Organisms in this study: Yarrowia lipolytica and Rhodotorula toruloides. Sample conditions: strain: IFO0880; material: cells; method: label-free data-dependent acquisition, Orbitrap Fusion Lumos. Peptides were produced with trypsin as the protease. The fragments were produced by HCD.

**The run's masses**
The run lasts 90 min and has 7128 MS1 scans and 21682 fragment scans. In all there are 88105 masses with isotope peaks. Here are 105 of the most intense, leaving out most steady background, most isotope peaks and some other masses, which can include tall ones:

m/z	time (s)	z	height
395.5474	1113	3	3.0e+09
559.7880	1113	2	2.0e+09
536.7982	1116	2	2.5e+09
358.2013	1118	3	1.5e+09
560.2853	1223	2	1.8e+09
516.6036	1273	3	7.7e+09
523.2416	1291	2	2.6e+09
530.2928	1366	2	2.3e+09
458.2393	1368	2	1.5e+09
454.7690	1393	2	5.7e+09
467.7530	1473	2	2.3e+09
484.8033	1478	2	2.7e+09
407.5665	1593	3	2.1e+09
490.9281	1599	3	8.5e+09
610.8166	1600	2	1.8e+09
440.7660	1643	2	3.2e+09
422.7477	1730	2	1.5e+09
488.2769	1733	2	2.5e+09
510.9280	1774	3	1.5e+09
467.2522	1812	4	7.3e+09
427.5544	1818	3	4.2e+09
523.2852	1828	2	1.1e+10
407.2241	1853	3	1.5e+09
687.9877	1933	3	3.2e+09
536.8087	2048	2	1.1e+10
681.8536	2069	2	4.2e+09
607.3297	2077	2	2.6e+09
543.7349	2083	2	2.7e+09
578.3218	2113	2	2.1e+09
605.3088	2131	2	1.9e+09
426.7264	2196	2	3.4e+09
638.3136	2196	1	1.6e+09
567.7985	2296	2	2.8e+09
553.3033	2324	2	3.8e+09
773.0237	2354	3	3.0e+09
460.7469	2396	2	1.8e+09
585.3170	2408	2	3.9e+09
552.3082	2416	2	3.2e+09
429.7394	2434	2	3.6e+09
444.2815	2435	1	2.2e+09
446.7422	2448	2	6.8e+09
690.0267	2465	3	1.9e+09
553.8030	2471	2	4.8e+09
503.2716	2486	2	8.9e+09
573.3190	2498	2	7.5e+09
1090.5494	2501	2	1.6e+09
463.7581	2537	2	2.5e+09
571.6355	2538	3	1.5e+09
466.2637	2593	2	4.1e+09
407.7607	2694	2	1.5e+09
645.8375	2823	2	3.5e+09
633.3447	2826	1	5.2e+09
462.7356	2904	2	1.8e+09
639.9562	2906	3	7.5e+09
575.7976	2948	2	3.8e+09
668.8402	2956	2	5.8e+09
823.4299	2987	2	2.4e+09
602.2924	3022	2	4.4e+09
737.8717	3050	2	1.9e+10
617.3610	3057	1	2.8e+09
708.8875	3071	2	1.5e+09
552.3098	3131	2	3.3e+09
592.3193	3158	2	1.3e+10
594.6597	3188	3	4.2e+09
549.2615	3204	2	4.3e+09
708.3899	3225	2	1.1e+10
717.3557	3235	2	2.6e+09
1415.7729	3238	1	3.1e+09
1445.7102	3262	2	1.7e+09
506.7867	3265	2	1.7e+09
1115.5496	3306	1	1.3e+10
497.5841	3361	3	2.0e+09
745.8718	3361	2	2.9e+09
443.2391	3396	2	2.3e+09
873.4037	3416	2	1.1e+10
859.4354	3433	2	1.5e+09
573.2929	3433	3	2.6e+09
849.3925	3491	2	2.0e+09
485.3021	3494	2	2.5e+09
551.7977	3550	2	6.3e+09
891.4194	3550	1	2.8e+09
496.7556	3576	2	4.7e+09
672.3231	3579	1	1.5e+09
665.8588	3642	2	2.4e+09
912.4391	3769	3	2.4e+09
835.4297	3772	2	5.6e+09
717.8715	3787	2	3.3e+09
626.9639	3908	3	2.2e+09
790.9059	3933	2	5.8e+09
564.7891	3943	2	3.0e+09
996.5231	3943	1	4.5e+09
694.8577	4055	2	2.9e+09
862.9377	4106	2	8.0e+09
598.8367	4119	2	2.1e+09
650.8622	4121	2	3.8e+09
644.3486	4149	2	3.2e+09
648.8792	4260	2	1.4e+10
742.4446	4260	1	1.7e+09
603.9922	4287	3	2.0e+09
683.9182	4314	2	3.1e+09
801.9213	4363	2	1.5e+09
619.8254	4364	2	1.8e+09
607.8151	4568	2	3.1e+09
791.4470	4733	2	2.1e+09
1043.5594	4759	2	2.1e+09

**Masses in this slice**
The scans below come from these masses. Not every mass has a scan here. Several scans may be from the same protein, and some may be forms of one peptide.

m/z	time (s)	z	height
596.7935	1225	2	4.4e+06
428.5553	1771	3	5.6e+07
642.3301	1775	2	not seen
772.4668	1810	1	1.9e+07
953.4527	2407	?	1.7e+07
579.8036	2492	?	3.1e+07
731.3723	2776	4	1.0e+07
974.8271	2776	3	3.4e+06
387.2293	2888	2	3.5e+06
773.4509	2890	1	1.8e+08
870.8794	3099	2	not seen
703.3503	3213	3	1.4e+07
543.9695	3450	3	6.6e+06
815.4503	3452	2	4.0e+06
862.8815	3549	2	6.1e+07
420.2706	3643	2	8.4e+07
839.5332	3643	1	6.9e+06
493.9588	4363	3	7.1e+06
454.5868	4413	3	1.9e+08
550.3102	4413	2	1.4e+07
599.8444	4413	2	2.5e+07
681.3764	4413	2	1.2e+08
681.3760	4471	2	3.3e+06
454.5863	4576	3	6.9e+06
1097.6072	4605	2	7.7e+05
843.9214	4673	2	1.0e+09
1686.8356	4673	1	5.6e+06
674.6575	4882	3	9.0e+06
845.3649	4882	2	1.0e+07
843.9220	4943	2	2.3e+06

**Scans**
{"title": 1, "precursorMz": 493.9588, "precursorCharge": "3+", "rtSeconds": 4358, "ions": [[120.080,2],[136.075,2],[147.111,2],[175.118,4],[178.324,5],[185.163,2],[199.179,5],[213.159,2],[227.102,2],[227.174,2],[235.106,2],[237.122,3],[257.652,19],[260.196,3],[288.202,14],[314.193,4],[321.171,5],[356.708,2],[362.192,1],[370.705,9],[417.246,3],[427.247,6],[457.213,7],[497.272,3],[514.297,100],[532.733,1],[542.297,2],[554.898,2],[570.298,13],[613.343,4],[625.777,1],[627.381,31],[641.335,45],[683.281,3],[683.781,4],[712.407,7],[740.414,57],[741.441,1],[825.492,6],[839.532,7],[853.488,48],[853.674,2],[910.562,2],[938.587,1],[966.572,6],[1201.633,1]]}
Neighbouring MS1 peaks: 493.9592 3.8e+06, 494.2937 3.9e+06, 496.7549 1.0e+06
Peak identities: y(1) +R 175.12, y(2) +L 288.20, y(3) +E 417.25, y(4) +P 514.30, y(4)++ 257.65, y(5) +L 627.38, y(5)++ 314.19, y(7) +VL 839.53, y(8) +A 910.56, b(4) 457.21, b(5) +L 570.30, b(6) +A 641.34, b(6)++ 321.17, b(7)++ +V 370.71, b(8) +L 853.49, b(8)++ 427.25, b(9) +L 966.57, y(4)-NH3 497.27, b(7)-NH3++ 362.19, a(6) 613.34, a(8) 825.49, internal VL-CO 185.16, internal LL-CO 199.18, internal VL 213.16, internal PE 227.10, internal LL 227.17
Interpretation: RN[Deamidated]GQLAVLLPELR
Conf.: medium, 80%
Lower-ranked matches: RNGQ[Deamidated]LAVLLPELR, very low, 5%
Localization is not certain.
Source protein: Amine oxidase domain-containing protein (AAT19DRAFT_10370, A0A2T0A0I1)

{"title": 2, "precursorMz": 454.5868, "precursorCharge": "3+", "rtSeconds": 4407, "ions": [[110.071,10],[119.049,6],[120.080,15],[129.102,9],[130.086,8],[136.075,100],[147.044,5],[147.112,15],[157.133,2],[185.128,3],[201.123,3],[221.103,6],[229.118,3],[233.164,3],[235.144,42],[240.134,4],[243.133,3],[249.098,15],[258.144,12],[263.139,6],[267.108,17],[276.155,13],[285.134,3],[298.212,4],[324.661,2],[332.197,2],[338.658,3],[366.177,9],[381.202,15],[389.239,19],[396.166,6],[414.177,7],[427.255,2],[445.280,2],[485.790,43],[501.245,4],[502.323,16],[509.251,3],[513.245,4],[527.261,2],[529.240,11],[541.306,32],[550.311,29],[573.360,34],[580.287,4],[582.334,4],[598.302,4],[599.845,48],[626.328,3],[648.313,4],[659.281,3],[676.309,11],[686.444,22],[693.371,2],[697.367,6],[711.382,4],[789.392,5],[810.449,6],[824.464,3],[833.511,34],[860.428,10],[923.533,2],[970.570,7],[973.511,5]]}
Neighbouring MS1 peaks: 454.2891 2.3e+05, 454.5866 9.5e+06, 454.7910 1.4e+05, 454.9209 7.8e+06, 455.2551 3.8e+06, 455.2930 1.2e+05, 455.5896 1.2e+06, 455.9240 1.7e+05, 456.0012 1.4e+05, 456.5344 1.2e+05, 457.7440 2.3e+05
Peak identities: y(1) +K 147.11, y(2) +E 276.16, y(3) +L 389.24, y(4) +L 502.32, y(5) +A 573.36, y(6) +L 686.44, y(7) +F 833.51, y(8) +H 970.57, y(8)++ 485.79, y(9)++ +E 550.31, y(10)++ +V 599.85, b(2) +YV 263.14, b(4) +EH 529.24, b(5) +F 676.31, b(5)++ 338.66, b(6) +L 789.39, b(7) +A 860.43, b(8) +L 973.51, y(1)-H2O 129.10, y(1)-NH3 130.09, y(2)-H2O 258.14, y(9)-H2O++ 541.31, a(2) 235.14, a(4) 501.25, a(5) 648.31, internal LA-CO 157.13, internal LA 185.13, internal VE-CO 201.12, internal VE 229.12, internal LE 243.13, internal EH-H2O 249.10, internal EH 267.11, internal HF 285.13, internal LAL 298.21, internal FLA 332.20, internal VEH 366.18, internal EHF-H2O 396.17, internal EHF 414.18, internal ALLE 427.26, internal FLAL 445.28, internal VEHF 513.25, internal EHFL 527.26, immonium H 110.07, immonium F 120.08, immonium Y 136.08
Interpretation: YVEHFLALLEK
Conf.: high, 99%
Source protein: Acyl CoA binding protein-domain containing protein (FGENESH: predicted gene_3.79, A0A061BCJ2)

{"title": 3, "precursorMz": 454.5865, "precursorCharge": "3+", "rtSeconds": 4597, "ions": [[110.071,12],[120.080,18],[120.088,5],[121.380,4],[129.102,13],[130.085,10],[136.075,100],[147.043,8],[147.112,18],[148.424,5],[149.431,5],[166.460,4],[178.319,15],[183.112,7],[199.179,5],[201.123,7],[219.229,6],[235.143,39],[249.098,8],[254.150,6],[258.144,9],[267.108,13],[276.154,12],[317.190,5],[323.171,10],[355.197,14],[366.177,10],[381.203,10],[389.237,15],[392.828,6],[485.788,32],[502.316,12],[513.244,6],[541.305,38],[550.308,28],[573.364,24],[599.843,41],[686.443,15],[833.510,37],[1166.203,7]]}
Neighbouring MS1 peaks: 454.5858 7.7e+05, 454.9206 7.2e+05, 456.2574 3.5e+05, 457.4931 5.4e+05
Same precursor as scan 2, but 3 min later. Recurring here: scan 2's y(3), y(4), y(5), y(6), y(7), y(8)++, y(9)++ and y(10)++.
Peak identities: y(1) +K 147.11, y(2) +E 276.15, y(3) +L 389.24, y(4) +L 502.32, y(5) +A 573.36, y(6) +L 686.44, y(7) +F 833.51, y(8)++ +H 485.79, y(9)++ +E 550.31, y(10)++ +V 599.84, y(1)-H2O 129.10, y(1)-NH3 130.09, y(2)-H2O 258.14, y(9)-H2O++ 541.31, a(2) 235.14, internal EH-H2O 249.10, internal EH 267.11, internal VEH 366.18, internal VEHF 513.24, immonium H 110.07, immonium F 120.08, immonium Y 136.08
Interpretation: YVEHFLALLEK
Conf.: high, 99%
Source protein: Acyl CoA binding protein-domain containing protein (FGENESH: predicted gene_3.79, A0A061BCJ2)

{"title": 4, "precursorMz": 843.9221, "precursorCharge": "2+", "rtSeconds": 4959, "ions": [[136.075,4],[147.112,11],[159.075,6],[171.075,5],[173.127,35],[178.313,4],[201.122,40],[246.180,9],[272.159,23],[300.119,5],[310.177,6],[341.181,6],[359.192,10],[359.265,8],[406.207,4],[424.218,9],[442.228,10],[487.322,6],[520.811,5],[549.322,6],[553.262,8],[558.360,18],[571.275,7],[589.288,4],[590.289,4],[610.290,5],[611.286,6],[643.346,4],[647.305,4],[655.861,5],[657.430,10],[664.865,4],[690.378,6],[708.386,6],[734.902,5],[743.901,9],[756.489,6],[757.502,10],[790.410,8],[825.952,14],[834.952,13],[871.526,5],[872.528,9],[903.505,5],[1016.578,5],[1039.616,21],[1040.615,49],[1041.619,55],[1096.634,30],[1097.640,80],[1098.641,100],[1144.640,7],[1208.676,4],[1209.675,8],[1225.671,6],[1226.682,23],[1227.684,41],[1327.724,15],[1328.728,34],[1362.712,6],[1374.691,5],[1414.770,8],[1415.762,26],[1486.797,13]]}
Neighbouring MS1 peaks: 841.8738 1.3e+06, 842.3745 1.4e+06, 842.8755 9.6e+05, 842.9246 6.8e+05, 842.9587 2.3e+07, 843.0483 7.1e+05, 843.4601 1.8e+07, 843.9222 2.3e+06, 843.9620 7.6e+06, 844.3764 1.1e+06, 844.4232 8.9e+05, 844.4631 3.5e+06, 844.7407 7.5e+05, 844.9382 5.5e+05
Peak identities: y(1) +K 147.11, y(2) +Y 310.18, y(5) +YGL 643.35, y(6) +F 790.41, y(7) +L 903.51, y(8) +L 1016.58, y(9) +Q 1144.64, y(11) +DD 1374.69, immonium Y 136.08
Interpretation: PSQDDQLLFYGLYK
Conf.: fairly high, 90%
Source protein: Acyl CoA binding protein-domain containing protein (FGENESH: predicted gene_3.79, A0A061BCJ2)

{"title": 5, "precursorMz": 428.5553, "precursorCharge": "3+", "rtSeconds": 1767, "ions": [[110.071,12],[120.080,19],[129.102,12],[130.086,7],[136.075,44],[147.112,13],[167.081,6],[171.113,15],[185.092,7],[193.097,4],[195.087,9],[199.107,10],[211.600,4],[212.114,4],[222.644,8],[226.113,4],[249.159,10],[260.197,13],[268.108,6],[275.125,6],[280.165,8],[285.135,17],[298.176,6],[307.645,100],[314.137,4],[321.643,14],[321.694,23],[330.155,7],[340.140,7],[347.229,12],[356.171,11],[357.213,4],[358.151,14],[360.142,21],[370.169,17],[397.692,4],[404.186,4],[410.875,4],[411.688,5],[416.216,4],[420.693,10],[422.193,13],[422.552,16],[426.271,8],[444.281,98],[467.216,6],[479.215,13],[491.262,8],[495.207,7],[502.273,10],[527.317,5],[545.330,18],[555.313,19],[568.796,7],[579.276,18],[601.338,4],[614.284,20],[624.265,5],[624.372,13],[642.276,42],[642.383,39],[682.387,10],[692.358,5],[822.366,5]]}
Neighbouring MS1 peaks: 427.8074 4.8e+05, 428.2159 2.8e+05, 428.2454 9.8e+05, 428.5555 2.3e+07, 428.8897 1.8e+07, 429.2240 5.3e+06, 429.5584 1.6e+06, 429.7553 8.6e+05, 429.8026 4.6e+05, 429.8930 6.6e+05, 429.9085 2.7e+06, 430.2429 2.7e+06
Peak identities: y(1) +K 147.11, y(2) +L 260.20, y(3) +S 347.23, y(4) +P 444.28, y(4)++ 222.64, y(5) +T 545.33, y(6) +P 642.38, y(6)++ 321.69, y(10)++ 568.80, b(2) +FH 285.14, b(3) +H 422.19, b(3)++ 211.60, b(4) +G 479.22, b(5) +Y 642.28, b(5)++ 321.64, b(6)++ +P 370.17, b(7)++ +T 420.69, y(1)-H2O 129.10, y(1)-NH3 130.09, y(4)-H2O 426.27, y(5)-H2O 527.32, y(6)-H2O 624.37, y(9)-H2O++ 491.26, b(3)-H2O 404.19, b(5)-H2O 624.27, b(7)-H2O 822.37, b(7)-H2O++ 411.69, a(5) 614.28, p-H2O+++ 422.55, internal PS-H2O 167.08, internal PT-CO 171.11, internal PS 185.09, internal HG 195.09, internal PT 199.11, internal HH 275.13, internal PSL-H2O 280.17, internal PSL 298.18, internal HGY 358.15, internal HHGY 495.21, immonium H 110.07, immonium F 120.08, immonium Y 136.08
Interpretation: FHHGYPTPSLK
Conf.: high, 99%
Source protein: Amine oxidase domain-containing protein (AAT19DRAFT_10370, A0A2T0A0I1)

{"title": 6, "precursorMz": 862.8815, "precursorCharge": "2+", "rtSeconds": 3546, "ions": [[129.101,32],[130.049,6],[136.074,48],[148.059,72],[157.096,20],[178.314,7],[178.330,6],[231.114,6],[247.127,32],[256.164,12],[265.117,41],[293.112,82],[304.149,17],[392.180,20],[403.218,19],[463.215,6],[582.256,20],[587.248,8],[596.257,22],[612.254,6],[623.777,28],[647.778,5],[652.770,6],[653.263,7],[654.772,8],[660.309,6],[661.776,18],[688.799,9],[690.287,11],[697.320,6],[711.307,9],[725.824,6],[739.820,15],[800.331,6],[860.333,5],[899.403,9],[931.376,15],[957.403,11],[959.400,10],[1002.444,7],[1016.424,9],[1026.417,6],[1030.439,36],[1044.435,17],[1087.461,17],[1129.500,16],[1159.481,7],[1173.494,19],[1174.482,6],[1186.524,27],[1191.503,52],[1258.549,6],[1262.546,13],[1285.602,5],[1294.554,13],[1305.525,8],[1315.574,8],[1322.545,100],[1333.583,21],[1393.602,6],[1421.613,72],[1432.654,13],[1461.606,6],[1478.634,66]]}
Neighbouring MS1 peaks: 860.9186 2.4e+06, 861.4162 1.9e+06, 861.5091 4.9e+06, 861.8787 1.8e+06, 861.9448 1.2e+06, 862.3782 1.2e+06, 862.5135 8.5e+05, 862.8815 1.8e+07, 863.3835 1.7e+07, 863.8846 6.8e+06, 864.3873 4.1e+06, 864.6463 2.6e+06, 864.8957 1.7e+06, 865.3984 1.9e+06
Peak identities: y(1) +E 148.06, y(2) +V 247.13, y(3) +G 304.15, y(4) +V 403.22, y(11) 1262.55, y(12) +A 1333.58, y(13) +V 1432.65, b(2) +YE 293.11, b(3) +V 392.18, b(4) +A 463.22, b(8) 957.40, b(9) +S 1044.44, b(10) +F 1191.50, b(10)++ 596.26, b(11) +M 1322.55, b(11)++ 661.78, b(12) +V 1421.61, b(12)++ 711.31, b(13) +G 1478.63, b(13)++ 739.82, y(1)-H2O 130.05, y(12)-H2O 1315.57, b(9)-H2O 1026.42, b(10)-H2O 1173.49, b(10)-NH3 1174.48, b(10)-H2O++ 587.25, b(11)-NH3 1305.53, b(11)-H2O++ 652.77, b(11)-NH3++ 653.26, b(13)-NH3 1461.61, a(2) 265.12, a(11) 1294.55, internal VG-CO 129.10, internal VG 157.10, internal MV 231.11, internal VGV 256.16, immonium Y 136.07
Interpretation: YEVANQDHSFMVGVE
Conf.: high, 99%
Source protein: Amine oxidase domain-containing protein (AAT19DRAFT_10370, A0A2T0A0I1)

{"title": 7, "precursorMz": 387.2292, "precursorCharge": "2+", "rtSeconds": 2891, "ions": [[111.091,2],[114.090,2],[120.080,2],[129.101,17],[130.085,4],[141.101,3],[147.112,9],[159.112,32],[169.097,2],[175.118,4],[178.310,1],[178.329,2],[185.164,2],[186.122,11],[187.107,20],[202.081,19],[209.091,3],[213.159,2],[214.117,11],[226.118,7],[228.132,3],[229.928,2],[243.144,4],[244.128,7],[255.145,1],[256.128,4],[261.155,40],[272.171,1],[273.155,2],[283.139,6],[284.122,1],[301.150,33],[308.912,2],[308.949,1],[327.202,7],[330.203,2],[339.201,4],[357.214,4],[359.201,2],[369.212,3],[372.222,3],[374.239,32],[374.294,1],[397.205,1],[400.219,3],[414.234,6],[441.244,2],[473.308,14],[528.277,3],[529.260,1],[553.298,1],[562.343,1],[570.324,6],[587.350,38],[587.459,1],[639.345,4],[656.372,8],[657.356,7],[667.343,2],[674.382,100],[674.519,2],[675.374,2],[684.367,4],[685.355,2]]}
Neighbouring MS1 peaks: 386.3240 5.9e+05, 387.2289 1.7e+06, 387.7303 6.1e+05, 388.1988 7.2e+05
Peak identities: y(1) +K 147.11, y(2) +N 261.16, y(3) +L 374.24, y(4) +V 473.31, y(5) +N 587.35, y(6) +S 674.38, b(2) +VS 187.11, b(3) +N 301.15, b(4) +V 400.22, y(1)-H2O 129.10, y(1)-NH3 130.09, y(2)-H2O 243.14, y(2)-NH3 244.13, y(3)-NH3 357.21, y(5)-NH3 570.32, y(6)-H2O 656.37, y(6)-NH3 657.36, b(2)-H2O 169.10, b(3)-H2O 283.14, b(3)-NH3 284.12, a(2) 159.11, a(3) 273.16, a(4) 372.22, internal VL-CO 185.16, internal NV-CO 186.12, internal SN 202.08, internal VL 213.16, internal NV 214.12, internal LN 228.13, internal NVL 327.20, internal SNVL 414.23, internal NVLN 441.24
Interpretation: VSNVLNK
Conf.: high, 99%
Source protein: Amine oxidase domain-containing protein (AAT19DRAFT_10370, A0A2T0A0I1)

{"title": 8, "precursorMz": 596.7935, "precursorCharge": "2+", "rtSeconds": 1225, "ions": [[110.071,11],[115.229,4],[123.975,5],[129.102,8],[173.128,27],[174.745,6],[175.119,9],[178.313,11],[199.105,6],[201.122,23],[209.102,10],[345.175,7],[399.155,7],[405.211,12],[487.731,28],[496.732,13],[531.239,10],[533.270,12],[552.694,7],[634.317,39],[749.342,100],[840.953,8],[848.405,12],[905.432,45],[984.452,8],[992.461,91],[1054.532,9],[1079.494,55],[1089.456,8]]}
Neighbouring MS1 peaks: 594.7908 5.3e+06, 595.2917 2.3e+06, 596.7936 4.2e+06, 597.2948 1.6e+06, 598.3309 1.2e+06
Peak identities: y(1) +R 175.12, y(3) +TE 405.21, y(4) +Q 533.27, y(5) +T 634.32, y(6) +D 749.34, y(7) +V 848.41, y(8) +G 905.43, y(9) +S 992.46, y(9)++ 496.73, y(10) +S 1079.49, b(2) +LS 201.12, b(4) +SG 345.18, y(9)-H2O++ 487.73, y(10)-H2O++ 531.24, a(2) 173.13
Interpretation: LSSGVDTQTER
Conf.: high, 99%
Source protein: Amine oxidase domain-containing protein (AAT19DRAFT_10370, A0A2T0A0I1)

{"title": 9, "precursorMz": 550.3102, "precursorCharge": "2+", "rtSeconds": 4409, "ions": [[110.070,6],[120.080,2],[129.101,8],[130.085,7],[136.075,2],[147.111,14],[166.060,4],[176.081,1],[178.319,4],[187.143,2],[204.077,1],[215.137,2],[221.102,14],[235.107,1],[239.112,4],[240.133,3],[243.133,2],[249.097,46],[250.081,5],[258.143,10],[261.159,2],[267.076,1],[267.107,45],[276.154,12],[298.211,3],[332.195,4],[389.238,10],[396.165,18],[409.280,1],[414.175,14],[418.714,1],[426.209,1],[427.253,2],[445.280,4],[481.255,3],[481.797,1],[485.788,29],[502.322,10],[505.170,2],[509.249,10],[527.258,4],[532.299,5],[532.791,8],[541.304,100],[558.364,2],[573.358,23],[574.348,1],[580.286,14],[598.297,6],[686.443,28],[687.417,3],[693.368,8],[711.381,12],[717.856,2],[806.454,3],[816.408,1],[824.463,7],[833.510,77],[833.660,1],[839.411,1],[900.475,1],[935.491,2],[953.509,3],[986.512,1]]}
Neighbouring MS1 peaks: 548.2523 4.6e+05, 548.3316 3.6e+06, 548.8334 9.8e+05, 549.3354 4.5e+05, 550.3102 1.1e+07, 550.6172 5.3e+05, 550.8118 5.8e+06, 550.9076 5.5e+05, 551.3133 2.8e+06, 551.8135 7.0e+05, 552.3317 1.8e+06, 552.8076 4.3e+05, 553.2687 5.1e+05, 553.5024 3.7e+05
Compared with scan 3, this peptide measures about 262.13 Da lighter. Recurring here: scan 3's y(1), y(2), y(3), y(4), y(5), y(6), y(7) and y(8)++.
Peak identities: y(1) +K 147.11, y(2) +E 276.15, y(3) +L 389.24, y(4) +L 502.32, y(5) +A 573.36, y(6) +L 686.44, y(7) +F 833.51, y(8)++ +H 485.79, b(2) +EH 267.11, b(3) +F 414.18, b(4) +L 527.26, b(5) +A 598.30, b(6) +L 711.38, b(7) +L 824.46, b(8) +E 953.51, y(1)-H2O 129.10, y(1)-NH3 130.09, y(2)-H2O 258.14, b(2)-H2O 249.10, b(3)-H2O 396.17, b(4)-H2O 509.25, b(5)-H2O 580.29, b(6)-H2O 693.37, b(7)-H2O 806.45, b(8)-H2O 935.49, a(2) 239.11, p-H2O++ 541.30, internal LE-CO 215.14, internal LE 243.13, internal FL 261.16, internal LAL 298.21, internal FLA 332.20, internal ALLE 427.25, internal FLAL 445.28, immonium H 110.07, immonium F 120.08
Interpretation: EHFLALLEK
Conf.: high, 99%
Source protein: Acyl CoA binding protein-domain containing protein (FGENESH: predicted gene_3.79, A0A061BCJ2)

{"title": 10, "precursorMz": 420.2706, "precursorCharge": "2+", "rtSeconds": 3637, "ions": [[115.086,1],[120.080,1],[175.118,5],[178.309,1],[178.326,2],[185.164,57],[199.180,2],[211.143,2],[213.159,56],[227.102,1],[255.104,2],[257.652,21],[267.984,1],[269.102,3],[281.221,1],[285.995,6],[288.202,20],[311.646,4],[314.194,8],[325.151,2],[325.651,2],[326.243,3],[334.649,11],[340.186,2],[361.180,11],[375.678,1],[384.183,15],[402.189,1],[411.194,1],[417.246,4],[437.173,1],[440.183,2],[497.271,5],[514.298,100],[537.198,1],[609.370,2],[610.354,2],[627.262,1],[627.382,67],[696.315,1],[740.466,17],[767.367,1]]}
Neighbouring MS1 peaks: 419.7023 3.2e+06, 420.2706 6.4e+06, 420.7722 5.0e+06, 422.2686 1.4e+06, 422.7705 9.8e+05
Peak identities: y(1) +R 175.12, y(2) +L 288.20, y(3) +E 417.25, y(4) +P 514.30, y(4)++ 257.65, y(5) +L 627.38, y(5)++ 314.19, y(6) +L 740.47, b(2) +VL 213.16, b(3) +L 326.24, y(4)-NH3 497.27, y(5)-H2O 609.37, y(5)-NH3 610.35, a(2) 185.16, internal LP 211.14, internal PE 227.10, internal LPE 340.19
Interpretation: VLLPELR
Conf.: high, 99%
Source protein: Amine oxidase domain-containing protein (AAT19DRAFT_10370, A0A2T0A0I1)

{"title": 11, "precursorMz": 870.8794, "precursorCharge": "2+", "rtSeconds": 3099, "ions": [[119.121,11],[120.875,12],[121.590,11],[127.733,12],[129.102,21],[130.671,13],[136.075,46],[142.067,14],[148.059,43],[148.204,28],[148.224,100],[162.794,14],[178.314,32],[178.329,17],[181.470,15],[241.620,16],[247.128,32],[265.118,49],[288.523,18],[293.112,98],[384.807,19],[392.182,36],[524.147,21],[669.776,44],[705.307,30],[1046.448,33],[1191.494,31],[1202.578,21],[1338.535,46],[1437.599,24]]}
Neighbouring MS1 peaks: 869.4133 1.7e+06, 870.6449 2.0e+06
Against scan 6, this peptide measures about 16.00 Da heavier. Shared peaks include that scan's b(2), b(3), b(10), y(1) and y(2). Shifted by that mass, divided by the ion's charge: that scan's b(11) to 1338.54, b(11)++ to 669.78, b(12) to 1437.60.
Peak identities: y(1) +E 148.06, y(2) +V 247.13, b(2) +YE 293.11, b(3) +V 392.18, b(6) +ANQ 705.31, b(10) 1191.49, b(11) +M[Oxidation] 1338.54, b(11)++ 669.78, b(12) +V 1437.60, a(2) 265.12, immonium Y 136.08
Interpretation: YEVANQDHSFM[Oxidation]VGVE
Conf.: fairly high, 95%
Source protein: Amine oxidase domain-containing protein (AAT19DRAFT_10370, A0A2T0A0I1)

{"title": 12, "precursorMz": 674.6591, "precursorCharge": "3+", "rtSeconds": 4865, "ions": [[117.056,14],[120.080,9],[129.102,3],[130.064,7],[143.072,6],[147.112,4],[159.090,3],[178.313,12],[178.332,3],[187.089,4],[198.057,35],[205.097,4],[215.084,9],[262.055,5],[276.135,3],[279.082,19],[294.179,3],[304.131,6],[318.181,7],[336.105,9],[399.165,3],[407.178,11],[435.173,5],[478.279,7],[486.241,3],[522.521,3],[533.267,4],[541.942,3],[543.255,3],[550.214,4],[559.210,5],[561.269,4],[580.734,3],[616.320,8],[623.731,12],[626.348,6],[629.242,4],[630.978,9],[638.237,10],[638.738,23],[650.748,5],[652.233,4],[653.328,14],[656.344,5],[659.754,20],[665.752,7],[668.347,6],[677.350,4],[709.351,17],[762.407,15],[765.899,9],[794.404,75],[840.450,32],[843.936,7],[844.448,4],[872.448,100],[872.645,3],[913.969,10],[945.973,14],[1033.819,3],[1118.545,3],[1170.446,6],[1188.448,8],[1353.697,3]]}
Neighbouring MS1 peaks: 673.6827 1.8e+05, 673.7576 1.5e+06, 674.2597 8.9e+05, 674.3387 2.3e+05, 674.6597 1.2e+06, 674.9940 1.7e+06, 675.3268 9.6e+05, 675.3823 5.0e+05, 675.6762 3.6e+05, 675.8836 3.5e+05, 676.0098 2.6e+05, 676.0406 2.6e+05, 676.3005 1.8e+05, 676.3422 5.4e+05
Peak identities: y(1) +K 147.11, y(2) +F 294.18, y(5) +PYN 668.35, y(7)++ +M[Oxidation]R 486.24, y(8) +F 1118.55, y(9)++ +L 616.32, y(11)++ +AD 709.35, y(12)++ +L 765.90, y(13)++ +G 794.40, y(14)++ +V 843.94, y(15)++ +G 872.45, y(16)++ +M[Oxidation] 945.97, y(16)+++ 630.98, b(2) +MM[Oxidation] 279.08, b(3) +G 336.11, b(4) +V 435.17, y(1)-H2O 129.10, y(11)-CH4SO 1353.70, y(11)-CH4SO++ 677.35, y(13)-CH4SO++ 762.41, y(15)-CH4SO++ 840.45, y(16)-CH4SO++ 913.97, b(2)-CH4SO 215.08, a(4) 407.18, p-CH4SO+++ 653.33, internal M[Oxidation]GV 304.13, immonium F 120.08
Interpretation: MM[Oxidation]GVGLADLFM[Oxidation]RPYNFK
Conf.: fairly high, 95%
Lower-ranked matches: M[Oxidation]MGVGLADLFM[Oxidation]RPYNFK, very low, 5%
Localization is not certain.
Source protein: Amine oxidase domain-containing protein (AAT19DRAFT_10370, A0A2T0A0I1)

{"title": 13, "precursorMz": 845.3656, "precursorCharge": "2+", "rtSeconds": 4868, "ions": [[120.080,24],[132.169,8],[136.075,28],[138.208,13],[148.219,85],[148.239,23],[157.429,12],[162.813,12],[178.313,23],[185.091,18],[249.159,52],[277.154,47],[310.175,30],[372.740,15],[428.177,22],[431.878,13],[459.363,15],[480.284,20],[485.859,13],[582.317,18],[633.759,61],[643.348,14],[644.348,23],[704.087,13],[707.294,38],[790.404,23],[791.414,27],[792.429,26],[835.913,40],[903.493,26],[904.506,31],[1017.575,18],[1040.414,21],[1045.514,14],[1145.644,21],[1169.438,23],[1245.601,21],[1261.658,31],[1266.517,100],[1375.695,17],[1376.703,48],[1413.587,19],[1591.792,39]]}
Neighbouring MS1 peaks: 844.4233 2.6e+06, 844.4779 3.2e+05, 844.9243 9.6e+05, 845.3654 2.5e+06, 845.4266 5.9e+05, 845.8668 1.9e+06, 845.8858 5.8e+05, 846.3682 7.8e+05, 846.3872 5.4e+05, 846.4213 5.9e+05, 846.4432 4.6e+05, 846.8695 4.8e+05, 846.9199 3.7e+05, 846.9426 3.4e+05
Peak identities: y(7) 1040.41, y(9) +PE 1266.52, y(9)++ 633.76, y(10) +F 1413.59, y(10)++ 707.29, b(2) +LY 277.15, a(2) 249.16, immonium F 120.08, immonium Y 136.08
Interpretation: LYFPEDDC[Nethylmaleimide]PFYR
Conf.: medium, 80%
Lower-ranked matches: something unlisted, very low, 20%
Source protein: Amine oxidase domain-containing protein (AAT19DRAFT_10370, A0A2T0A0I1), if the peptide is right

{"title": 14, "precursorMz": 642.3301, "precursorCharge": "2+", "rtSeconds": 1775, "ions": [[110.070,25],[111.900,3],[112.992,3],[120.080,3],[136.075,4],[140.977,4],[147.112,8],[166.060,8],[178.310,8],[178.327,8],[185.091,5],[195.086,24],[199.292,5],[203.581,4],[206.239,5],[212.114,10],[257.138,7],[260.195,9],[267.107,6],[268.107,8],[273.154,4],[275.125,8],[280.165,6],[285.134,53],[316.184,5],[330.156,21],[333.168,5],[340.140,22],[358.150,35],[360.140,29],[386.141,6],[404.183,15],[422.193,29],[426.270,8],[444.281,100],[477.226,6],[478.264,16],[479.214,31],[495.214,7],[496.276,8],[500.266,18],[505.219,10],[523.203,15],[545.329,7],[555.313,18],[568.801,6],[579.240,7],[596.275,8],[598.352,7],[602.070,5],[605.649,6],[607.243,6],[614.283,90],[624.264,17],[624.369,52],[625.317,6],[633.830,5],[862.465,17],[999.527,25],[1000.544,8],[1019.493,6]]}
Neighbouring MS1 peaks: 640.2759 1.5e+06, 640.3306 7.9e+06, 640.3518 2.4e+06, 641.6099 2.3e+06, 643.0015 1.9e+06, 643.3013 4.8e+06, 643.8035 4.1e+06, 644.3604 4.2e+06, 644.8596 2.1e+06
Same neutral mass as scan 5, in a different charge state and at about the same time. Shared peaks include that scan's b(2), b(3), b(4), y(1), y(2), y(4), y(5) and y(10)++.
Peak identities: y(1) +K 147.11, y(2) +L 260.20, y(4) +PS 444.28, y(5) +T 545.33, y(8) +GYP 862.47, y(9) +H 999.53, y(9)++ 500.27, y(10)++ +H 568.80, b(2) +FH 285.13, b(3) +H 422.19, b(4) +G 479.21, y(4)-H2O 426.27, y(6)-H2O 624.37, b(3)-H2O 404.18, b(5)-H2O 624.26, a(2) 257.14, internal PS 185.09, internal HG 195.09, internal HH 275.13, internal HGY 358.15, internal PTPSL 496.28, immonium H 110.07, immonium F 120.08, immonium Y 136.08
Interpretation: FHHGYPTPSLK
Conf.: high, 99%
Source protein: Amine oxidase domain-containing protein (AAT19DRAFT_10370, A0A2T0A0I1)

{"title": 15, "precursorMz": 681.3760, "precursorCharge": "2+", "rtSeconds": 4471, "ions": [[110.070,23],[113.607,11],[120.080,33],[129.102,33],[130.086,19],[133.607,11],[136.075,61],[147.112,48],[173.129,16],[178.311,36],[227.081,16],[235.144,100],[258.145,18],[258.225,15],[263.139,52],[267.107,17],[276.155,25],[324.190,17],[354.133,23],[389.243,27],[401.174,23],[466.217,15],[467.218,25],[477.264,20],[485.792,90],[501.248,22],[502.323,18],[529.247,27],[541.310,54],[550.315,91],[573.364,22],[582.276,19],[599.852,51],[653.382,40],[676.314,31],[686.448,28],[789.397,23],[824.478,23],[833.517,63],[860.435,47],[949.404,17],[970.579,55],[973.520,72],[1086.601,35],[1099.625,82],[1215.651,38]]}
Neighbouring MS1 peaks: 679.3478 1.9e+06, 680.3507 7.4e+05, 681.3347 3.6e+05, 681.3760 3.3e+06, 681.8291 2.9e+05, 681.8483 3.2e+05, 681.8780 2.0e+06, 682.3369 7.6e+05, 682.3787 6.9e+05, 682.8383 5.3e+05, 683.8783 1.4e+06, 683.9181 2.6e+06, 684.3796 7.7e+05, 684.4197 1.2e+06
Same neutral mass as scan 3, at another charge, but 2 min earlier. Recurring here: that scan's y(3), y(4), y(5), y(6), y(7), y(8)++, y(9)++ and y(10)++.
Peak identities: y(1) +K 147.11, y(2) +E 276.16, y(3) +L 389.24, y(4) +L 502.32, y(5) +A 573.36, y(6) +L 686.45, y(7) +F 833.52, y(8) +H 970.58, y(8)++ 485.79, y(9) +E 1099.63, y(9)++ 550.32, y(10)++ +V 599.85, b(2) +YV 263.14, b(4) +EH 529.25, b(5) +F 676.31, b(6) +L 789.40, b(7) +A 860.44, b(8) +L 973.52, b(9) +L 1086.60, b(10) +E 1215.65, y(1)-H2O 129.10, y(1)-NH3 130.09, y(2)-H2O 258.15, y(9)-H2O++ 541.31, a(2) 235.14, a(4) 501.25, immonium H 110.07, immonium F 120.08, immonium Y 136.08
Interpretation: YVEHFLALLEK
Conf.: high, 99%
Source protein: Acyl CoA binding protein-domain containing protein (FGENESH: predicted gene_3.79, A0A061BCJ2)

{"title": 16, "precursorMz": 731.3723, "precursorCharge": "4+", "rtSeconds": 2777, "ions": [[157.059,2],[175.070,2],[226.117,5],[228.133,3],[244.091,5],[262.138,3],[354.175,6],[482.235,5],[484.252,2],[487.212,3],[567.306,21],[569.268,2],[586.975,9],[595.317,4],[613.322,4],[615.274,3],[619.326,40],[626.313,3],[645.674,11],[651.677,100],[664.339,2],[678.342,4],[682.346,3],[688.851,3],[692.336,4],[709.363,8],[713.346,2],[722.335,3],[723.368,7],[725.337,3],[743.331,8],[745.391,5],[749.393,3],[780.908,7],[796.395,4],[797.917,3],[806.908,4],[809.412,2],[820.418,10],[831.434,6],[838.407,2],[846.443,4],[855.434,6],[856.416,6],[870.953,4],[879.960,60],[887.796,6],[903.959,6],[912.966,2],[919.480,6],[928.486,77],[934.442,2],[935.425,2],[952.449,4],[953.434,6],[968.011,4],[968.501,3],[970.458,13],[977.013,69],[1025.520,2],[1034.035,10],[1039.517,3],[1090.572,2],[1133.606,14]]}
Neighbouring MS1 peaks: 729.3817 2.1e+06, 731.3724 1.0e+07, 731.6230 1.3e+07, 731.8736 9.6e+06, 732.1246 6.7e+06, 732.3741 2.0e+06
Peak identities: y(2) +DK 262.14, y(7) 809.41, y(10) +PAR 1133.61, y(10)++ 567.31, y(12)++ +QD 688.85, y(13)++ +L 745.39, y(14)++ +A 780.91, y(15)++ +T 831.43, y(16)++ +P 879.96, y(16)+++ 586.98, y(17)++ +P 928.49, y(17)+++ 619.33, y(18)++ +P 977.01, y(18)+++ 651.68, y(19)++ +N 1034.04, y(20)++ +L 1090.57, b(2) +SS 175.07, b(5) +SPQ 487.21, b(6) +Q 615.27, b(7) +Q 743.33, b(8) +L 856.42, b(9) +N 970.46, y(16)-H2O++ 870.95, y(17)-H2O++ 919.48, y(18)-H2O++ 968.01, y(18)-NH3++ 968.50, y(19)-NH3++ 1025.52, b(2)-H2O 157.06, b(3)-H2O 244.09, b(8)-H2O 838.41, b(9)-H2O 952.45, b(9)-NH3 953.43, internal PQ 226.12, internal LN 228.13, internal PQQ 354.18, internal PQQQ 482.24, internal QQLN 484.25, internal PQQQL 595.32, internal PTALQD 626.31, internal PQQQLN 709.36
Interpretation: SSSPQQQLNPPPTALQDPARPAHLEDK
Conf.: high, 99%
Source protein: BY PROTMAP: gi|472584790|gb|EMS22365.1| DNA repair and recombination protein RAD52 [Rhodosporidium toruloides NP11] gi|647401075|emb|CDR47044.1| RHTO0S13e05072g1_1 [Rhodosporidium toruloides] (FGENESH: predicted gene_18.97, A0A0K3CSS5)

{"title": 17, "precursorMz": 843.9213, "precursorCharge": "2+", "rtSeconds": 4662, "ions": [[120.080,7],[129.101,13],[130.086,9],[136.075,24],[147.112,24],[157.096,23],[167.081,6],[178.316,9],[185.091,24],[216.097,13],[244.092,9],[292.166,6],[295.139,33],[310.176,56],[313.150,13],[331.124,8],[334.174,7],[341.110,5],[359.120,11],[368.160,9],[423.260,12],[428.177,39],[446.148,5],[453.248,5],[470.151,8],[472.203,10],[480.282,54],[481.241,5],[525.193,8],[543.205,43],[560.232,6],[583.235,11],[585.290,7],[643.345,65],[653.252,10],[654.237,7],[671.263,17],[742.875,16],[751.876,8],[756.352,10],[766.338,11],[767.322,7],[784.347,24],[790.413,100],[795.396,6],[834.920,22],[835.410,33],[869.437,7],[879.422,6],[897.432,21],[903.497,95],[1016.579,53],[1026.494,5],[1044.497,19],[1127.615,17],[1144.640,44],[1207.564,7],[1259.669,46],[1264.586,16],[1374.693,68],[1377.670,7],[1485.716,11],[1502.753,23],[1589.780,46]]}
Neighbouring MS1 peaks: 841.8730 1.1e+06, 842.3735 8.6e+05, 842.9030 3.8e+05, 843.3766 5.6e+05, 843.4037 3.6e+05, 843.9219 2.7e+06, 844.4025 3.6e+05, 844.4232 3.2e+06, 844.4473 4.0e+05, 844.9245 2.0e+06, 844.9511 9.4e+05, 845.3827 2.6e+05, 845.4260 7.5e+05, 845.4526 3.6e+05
The same precursor as scan 4, but 5 min earlier. Recurring here: scan 4's y(1), y(2), y(5), y(6), y(7), y(8), y(9) and y(11).
Peak identities: y(1) +K 147.11, y(2) +Y 310.18, y(3) +L 423.26, y(4) +G 480.28, y(5) +Y 643.35, y(6) +F 790.41, y(7) +L 903.50, y(8) +L 1016.58, y(9) +Q 1144.64, y(10) +D 1259.67, y(11) +D 1374.69, y(12) +Q 1502.75, y(12)++ 751.88, y(13) +S 1589.78, y(13)++ 795.40, b(2) +PS 185.09, b(3) +Q 313.15, b(4) +D 428.18, b(5) +D 543.21, b(6) +Q 671.26, b(7) +L 784.35, b(8) +L 897.43, b(9) +F 1044.50, b(10) +Y 1207.56, b(11) +G 1264.59, b(12) +L 1377.67, y(1)-H2O 129.10, y(1)-NH3 130.09, y(2)-H2O 292.17, y(9)-NH3 1127.62, y(12)-NH3 1485.72, y(12)-H2O++ 742.88, b(2)-H2O 167.08, b(3)-H2O 295.14, b(5)-H2O 525.19, b(6)-H2O 653.25, b(6)-NH3 654.24, b(7)-H2O 766.34, b(7)-NH3 767.32, b(8)-H2O 879.42, b(9)-H2O 1026.49, a(2) 157.10, a(7) 756.35, a(8) 869.44, p-H2O++ 834.92, p-NH3++ 835.41, internal SQ 216.10, internal QD 244.09, internal SQD 331.12, internal YGL 334.17, internal QDD 359.12, internal FYG 368.16, internal SQDD 446.15, internal DDQL 472.20, internal LFYG 481.24, immonium F 120.08, immonium Y 136.08
Interpretation: PSQDDQLLFYGLYK
Conf.: high, 99%
Source protein: Acyl CoA binding protein-domain containing protein (FGENESH: predicted gene_3.79, A0A061BCJ2)

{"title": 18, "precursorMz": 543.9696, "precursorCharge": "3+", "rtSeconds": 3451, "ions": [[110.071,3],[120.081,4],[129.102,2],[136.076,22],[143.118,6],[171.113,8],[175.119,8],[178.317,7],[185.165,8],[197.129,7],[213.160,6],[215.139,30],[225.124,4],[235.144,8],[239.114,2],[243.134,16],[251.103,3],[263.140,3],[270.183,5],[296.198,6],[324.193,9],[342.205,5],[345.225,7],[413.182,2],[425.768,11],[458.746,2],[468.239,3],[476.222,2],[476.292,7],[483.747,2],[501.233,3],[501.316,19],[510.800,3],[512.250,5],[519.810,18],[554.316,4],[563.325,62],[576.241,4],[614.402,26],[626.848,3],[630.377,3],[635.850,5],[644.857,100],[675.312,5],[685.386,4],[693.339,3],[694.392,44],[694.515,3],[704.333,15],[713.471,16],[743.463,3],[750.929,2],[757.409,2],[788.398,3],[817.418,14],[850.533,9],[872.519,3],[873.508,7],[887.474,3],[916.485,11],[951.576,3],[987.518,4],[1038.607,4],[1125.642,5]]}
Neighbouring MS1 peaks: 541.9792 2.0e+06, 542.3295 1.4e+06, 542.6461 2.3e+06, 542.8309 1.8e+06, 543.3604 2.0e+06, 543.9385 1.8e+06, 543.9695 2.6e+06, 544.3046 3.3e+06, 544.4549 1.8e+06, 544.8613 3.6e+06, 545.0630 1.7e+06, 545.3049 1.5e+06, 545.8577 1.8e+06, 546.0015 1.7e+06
Peak identities: y(1) +R 175.12, y(3) +GI 345.23, y(5) +GV 501.32, y(6) +I 614.40, y(7) +V 713.47, y(8) +H 850.53, y(8)++ 425.77, y(9) +T 951.58, y(9)++ 476.29, y(10) +S 1038.61, y(10)++ 519.81, y(11) +S 1125.64, y(11)++ 563.33, y(12)++ +Y 644.86, y(13)++ +V 694.39, y(14)++ +L 750.93, b(2) +EL 243.13, b(3) +V 342.21, y(10)-H2O++ 510.80, y(11)-H2O++ 554.32, y(12)-H2O++ 635.85, y(13)-H2O++ 685.39, b(2)-H2O 225.12, b(3)-H2O 324.19, a(2) 215.14, internal IG-CO 143.12, internal IG 171.11, internal LV-CO 185.17, internal LV 213.16, internal VY-CO 235.14, internal TH 239.11, internal YS 251.10, internal VY 263.14, internal VIG 270.18, internal SSTH 413.18, immonium H 110.07, immonium Y 136.08
Interpretation: ELVYSSTHVIGVGIR
Conf.: high, 99%
Source protein: Amine oxidase domain-containing protein (AAT19DRAFT_10370, A0A2T0A0I1)

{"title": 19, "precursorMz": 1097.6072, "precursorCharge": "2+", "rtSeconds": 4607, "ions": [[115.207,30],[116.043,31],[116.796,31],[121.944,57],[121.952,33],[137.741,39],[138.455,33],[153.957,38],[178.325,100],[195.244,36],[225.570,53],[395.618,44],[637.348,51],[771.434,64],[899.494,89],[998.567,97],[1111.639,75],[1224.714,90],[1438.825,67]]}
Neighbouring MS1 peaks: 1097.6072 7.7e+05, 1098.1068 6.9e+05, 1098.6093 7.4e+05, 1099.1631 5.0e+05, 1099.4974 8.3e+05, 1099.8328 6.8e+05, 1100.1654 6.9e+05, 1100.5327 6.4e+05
Peak identities: y(9) 771.43, y(11) +GA 899.49, y(12) +V 998.57, y(13) +I 1111.64, y(14) +L 1224.71, y(16) +DV 1438.83
Interpretation: ATAPTQSVDVLIVGAGPTGLGAAK
Conf.: fairly high, 90%
Source protein: Amine oxidase domain-containing protein (AAT19DRAFT_10370, A0A2T0A0I1)

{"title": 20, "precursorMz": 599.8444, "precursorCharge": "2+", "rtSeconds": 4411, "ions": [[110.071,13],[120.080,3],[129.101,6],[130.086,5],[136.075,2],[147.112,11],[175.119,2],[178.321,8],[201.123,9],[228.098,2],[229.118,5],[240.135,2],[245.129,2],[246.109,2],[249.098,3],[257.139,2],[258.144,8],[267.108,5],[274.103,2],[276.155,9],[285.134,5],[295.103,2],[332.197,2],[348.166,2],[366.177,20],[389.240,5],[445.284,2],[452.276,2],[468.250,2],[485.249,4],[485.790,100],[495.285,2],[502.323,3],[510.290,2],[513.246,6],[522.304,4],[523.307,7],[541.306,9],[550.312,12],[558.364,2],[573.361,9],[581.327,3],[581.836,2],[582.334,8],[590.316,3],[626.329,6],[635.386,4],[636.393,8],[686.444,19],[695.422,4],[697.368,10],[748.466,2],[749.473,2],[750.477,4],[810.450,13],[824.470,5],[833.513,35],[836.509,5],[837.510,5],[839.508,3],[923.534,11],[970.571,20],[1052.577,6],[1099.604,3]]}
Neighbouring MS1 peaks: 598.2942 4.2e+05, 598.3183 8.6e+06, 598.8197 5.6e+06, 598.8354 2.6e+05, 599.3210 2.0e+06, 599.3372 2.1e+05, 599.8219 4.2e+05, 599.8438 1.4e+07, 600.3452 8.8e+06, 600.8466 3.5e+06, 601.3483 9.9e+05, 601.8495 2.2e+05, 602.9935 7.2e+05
Against scan 9, the neutral mass is about 99.07 Da heavier. The two peak together, so the shorter may have broken off the longer in the ion source. Recurring here: scan 9's y(1), y(2), y(3), y(4), y(5), y(6), y(7) and y(8)++. Moved by the same mass: scan 9's b(2) to 366.18 (b(3) here), b(3) to 513.25 (b(4) here), b(4) to 626.33 (b(5) here), b(5) to 697.37 (b(6) here), b(6) to 810.45 (b(7) here).
Peak identities: y(1) +K 147.11, y(2) +E 276.16, y(3) +L 389.24, y(4) +L 502.32, y(5) +A 573.36, y(6) +L 686.44, y(7) +F 833.51, y(8) +H 970.57, y(8)++ 485.79, y(9) +E 1099.60, y(9)++ 550.31, b(2) +VE 229.12, b(3) +H 366.18, b(4) +F 513.25, b(5) +L 626.33, b(6) +A 697.37, b(7) +L 810.45, b(8) +L 923.53, b(9) +E 1052.58, y(1)-H2O 129.10, y(1)-NH3 130.09, y(2)-H2O 258.14, y(9)-H2O++ 541.31, b(3)-H2O 348.17, a(2) 201.12, a(4) 485.25, internal EH-H2O 249.10, internal HF-CO 257.14, internal EH 267.11, internal HF 285.13, internal FLA 332.20, internal FLAL 445.28, immonium H 110.07, immonium F 120.08
Interpretation: VEHFLALLEK
Conf.: high, 99%
Source protein: Acyl CoA binding protein-domain containing protein (FGENESH: predicted gene_3.79, A0A061BCJ2)

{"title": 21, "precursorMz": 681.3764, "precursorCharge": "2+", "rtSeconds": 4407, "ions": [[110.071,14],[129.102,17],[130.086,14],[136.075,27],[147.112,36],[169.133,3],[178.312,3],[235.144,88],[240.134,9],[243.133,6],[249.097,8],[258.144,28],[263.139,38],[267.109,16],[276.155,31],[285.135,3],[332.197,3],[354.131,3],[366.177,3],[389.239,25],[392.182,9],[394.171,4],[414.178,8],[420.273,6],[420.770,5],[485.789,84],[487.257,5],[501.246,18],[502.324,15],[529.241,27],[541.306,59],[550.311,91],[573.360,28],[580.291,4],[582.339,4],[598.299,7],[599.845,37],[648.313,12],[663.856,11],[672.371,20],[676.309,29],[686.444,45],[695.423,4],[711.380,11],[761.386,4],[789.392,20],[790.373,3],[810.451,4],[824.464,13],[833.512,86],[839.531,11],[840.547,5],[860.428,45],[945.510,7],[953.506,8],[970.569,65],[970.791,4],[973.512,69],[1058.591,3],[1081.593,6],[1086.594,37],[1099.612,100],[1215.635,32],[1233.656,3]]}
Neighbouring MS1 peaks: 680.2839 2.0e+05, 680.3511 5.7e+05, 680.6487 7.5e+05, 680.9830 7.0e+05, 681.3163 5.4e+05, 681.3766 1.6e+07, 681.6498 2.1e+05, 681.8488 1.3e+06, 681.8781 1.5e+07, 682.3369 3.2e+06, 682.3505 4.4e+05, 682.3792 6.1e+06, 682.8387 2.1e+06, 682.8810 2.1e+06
The same neutral mass as scan 2, in a different charge state and at about the same time. The peaks in common include that scan's y(4), y(5), y(6), y(7), y(8), y(8)++, y(9)++ and y(10)++.
Peak identities: y(1) +K 147.11, y(2) +E 276.16, y(3) +L 389.24, y(4) +L 502.32, y(5) +A 573.36, y(6) +L 686.44, y(7) +F 833.51, y(8) +H 970.57, y(8)++ 485.79, y(9) +E 1099.61, y(9)++ 550.31, y(10)++ +V 599.85, b(2) +YV 263.14, b(3) +E 392.18, b(4) +H 529.24, b(5) +F 676.31, b(6) +L 789.39, b(7) +A 860.43, b(8) +L 973.51, b(8)++ 487.26, b(9) +L 1086.59, b(10) +E 1215.64, y(1)-H2O 129.10, y(1)-NH3 130.09, y(2)-H2O 258.14, y(9)-H2O 1081.59, y(9)-H2O++ 541.31, a(2) 235.14, a(4) 501.25, a(5) 648.31, p-H2O++ 672.37, internal LE 243.13, internal EH-H2O 249.10, internal EH 267.11, internal HF 285.14, internal FLA 332.20, internal VEH 366.18, internal EHF 414.18, immonium H 110.07, immonium Y 136.08
Interpretation: YVEHFLALLEK
Conf.: high, 99%
Source protein: Acyl CoA binding protein-domain containing protein (FGENESH: predicted gene_3.79, A0A061BCJ2)

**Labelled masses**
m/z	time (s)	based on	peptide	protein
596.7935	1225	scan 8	LSSGVDTQTER	Amine oxidase domain-containing protein (A0A2T0A0I1)
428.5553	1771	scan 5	FHHGYPTPSLK	Amine oxidase domain-containing protein (A0A2T0A0I1)
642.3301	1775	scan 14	FHHGYPTPSLK	Amine oxidase domain-containing protein (A0A2T0A0I1)
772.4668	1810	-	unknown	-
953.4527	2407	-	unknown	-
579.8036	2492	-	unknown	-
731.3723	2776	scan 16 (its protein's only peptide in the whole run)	SSSPQQQLNPPPTALQDPARPAHLEDK	BY PROTMAP: gi|472584790|gb|EMS22365.1| DNA repair and recombination protein RAD52 [Rhodosporidium toruloides NP11] gi|647401075|emb|CDR47044.1| RHTO0S13e05072g1_1 [Rhodosporidium toruloides] (A0A0K3CSS5) (rests on one peptide)
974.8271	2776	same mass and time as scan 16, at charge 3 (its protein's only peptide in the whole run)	SSSPQQQLNPPPTALQDPARPAHLEDK	BY PROTMAP: gi|472584790|gb|EMS22365.1| DNA repair and recombination protein RAD52 [Rhodosporidium toruloides NP11] gi|647401075|emb|CDR47044.1| RHTO0S13e05072g1_1 [Rhodosporidium toruloides] (A0A0K3CSS5) (rests on one peptide)
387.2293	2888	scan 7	VSNVLNK	Amine oxidase domain-containing protein (A0A2T0A0I1)
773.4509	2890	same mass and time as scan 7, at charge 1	VSNVLNK	Amine oxidase domain-containing protein (A0A2T0A0I1)
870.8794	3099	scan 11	YEVANQDHSFM[Oxidation]VGVE	Amine oxidase domain-containing protein (A0A2T0A0I1)
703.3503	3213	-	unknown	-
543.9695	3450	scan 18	ELVYSSTHVIGVGIR	Amine oxidase domain-containing protein (A0A2T0A0I1)
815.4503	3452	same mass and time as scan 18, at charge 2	ELVYSSTHVIGVGIR	Amine oxidase domain-containing protein (A0A2T0A0I1)
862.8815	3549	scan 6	YEVANQDHSFMVGVE	Amine oxidase domain-containing protein (A0A2T0A0I1)
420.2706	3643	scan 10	VLLPELR	Amine oxidase domain-containing protein (A0A2T0A0I1)
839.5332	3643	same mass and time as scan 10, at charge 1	VLLPELR	Amine oxidase domain-containing protein (A0A2T0A0I1)
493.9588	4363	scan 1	RN[Deamidated]GQLAVLLPELR (site uncertain)	Amine oxidase domain-containing protein (A0A2T0A0I1)
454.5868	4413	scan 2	YVEHFLALLEK	Acyl CoA binding protein-domain containing protein (A0A061BCJ2)
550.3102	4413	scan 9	EHFLALLEK	Acyl CoA binding protein-domain containing protein (A0A061BCJ2)
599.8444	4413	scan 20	VEHFLALLEK	Acyl CoA binding protein-domain containing protein (A0A061BCJ2)
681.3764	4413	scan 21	YVEHFLALLEK	Acyl CoA binding protein-domain containing protein (A0A061BCJ2)
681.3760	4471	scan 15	YVEHFLALLEK	Acyl CoA binding protein-domain containing protein (A0A061BCJ2)
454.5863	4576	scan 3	YVEHFLALLEK	Acyl CoA binding protein-domain containing protein (A0A061BCJ2)
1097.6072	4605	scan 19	ATAPTQSVDVLIVGAGPTGLGAAK	Amine oxidase domain-containing protein (A0A2T0A0I1)
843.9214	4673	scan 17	PSQDDQLLFYGLYK	Acyl CoA binding protein-domain containing protein (A0A061BCJ2)
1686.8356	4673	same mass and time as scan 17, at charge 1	PSQDDQLLFYGLYK	Acyl CoA binding protein-domain containing protein (A0A061BCJ2)
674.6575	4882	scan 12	MM[Oxidation]GVGLADLFM[Oxidation]RPYNFK (site uncertain)	Amine oxidase domain-containing protein (A0A2T0A0I1)
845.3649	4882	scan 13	LYFPEDDC[Nethylmaleimide]PFYR (uncertain)	Amine oxidase domain-containing protein (A0A2T0A0I1), if the peptide is right
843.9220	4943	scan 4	PSQDDQLLFYGLYK	Acyl CoA binding protein-domain containing protein (A0A061BCJ2)

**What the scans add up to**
- Scans 1, 5, 6, 7, 8, 10, 11, 12, 14, 18 and 19: 9 peptides of Amine oxidase domain-containing protein (AAT19DRAFT_10370, A0A2T0A0I1). These scans cover residues 3-26, 151-167, 194-200, 290-304, 357-367, 419-442 and 458-472 of its 502 residues. Scan 13 may belong here too.
- Scans 2, 3, 4, 9, 15, 17, 20 and 21: 4 peptides of Acyl CoA binding protein-domain containing protein (FGENESH: predicted gene_3.79, A0A061BCJ2). These scans cover residues 27-40 and 81-91 of its 107 residues.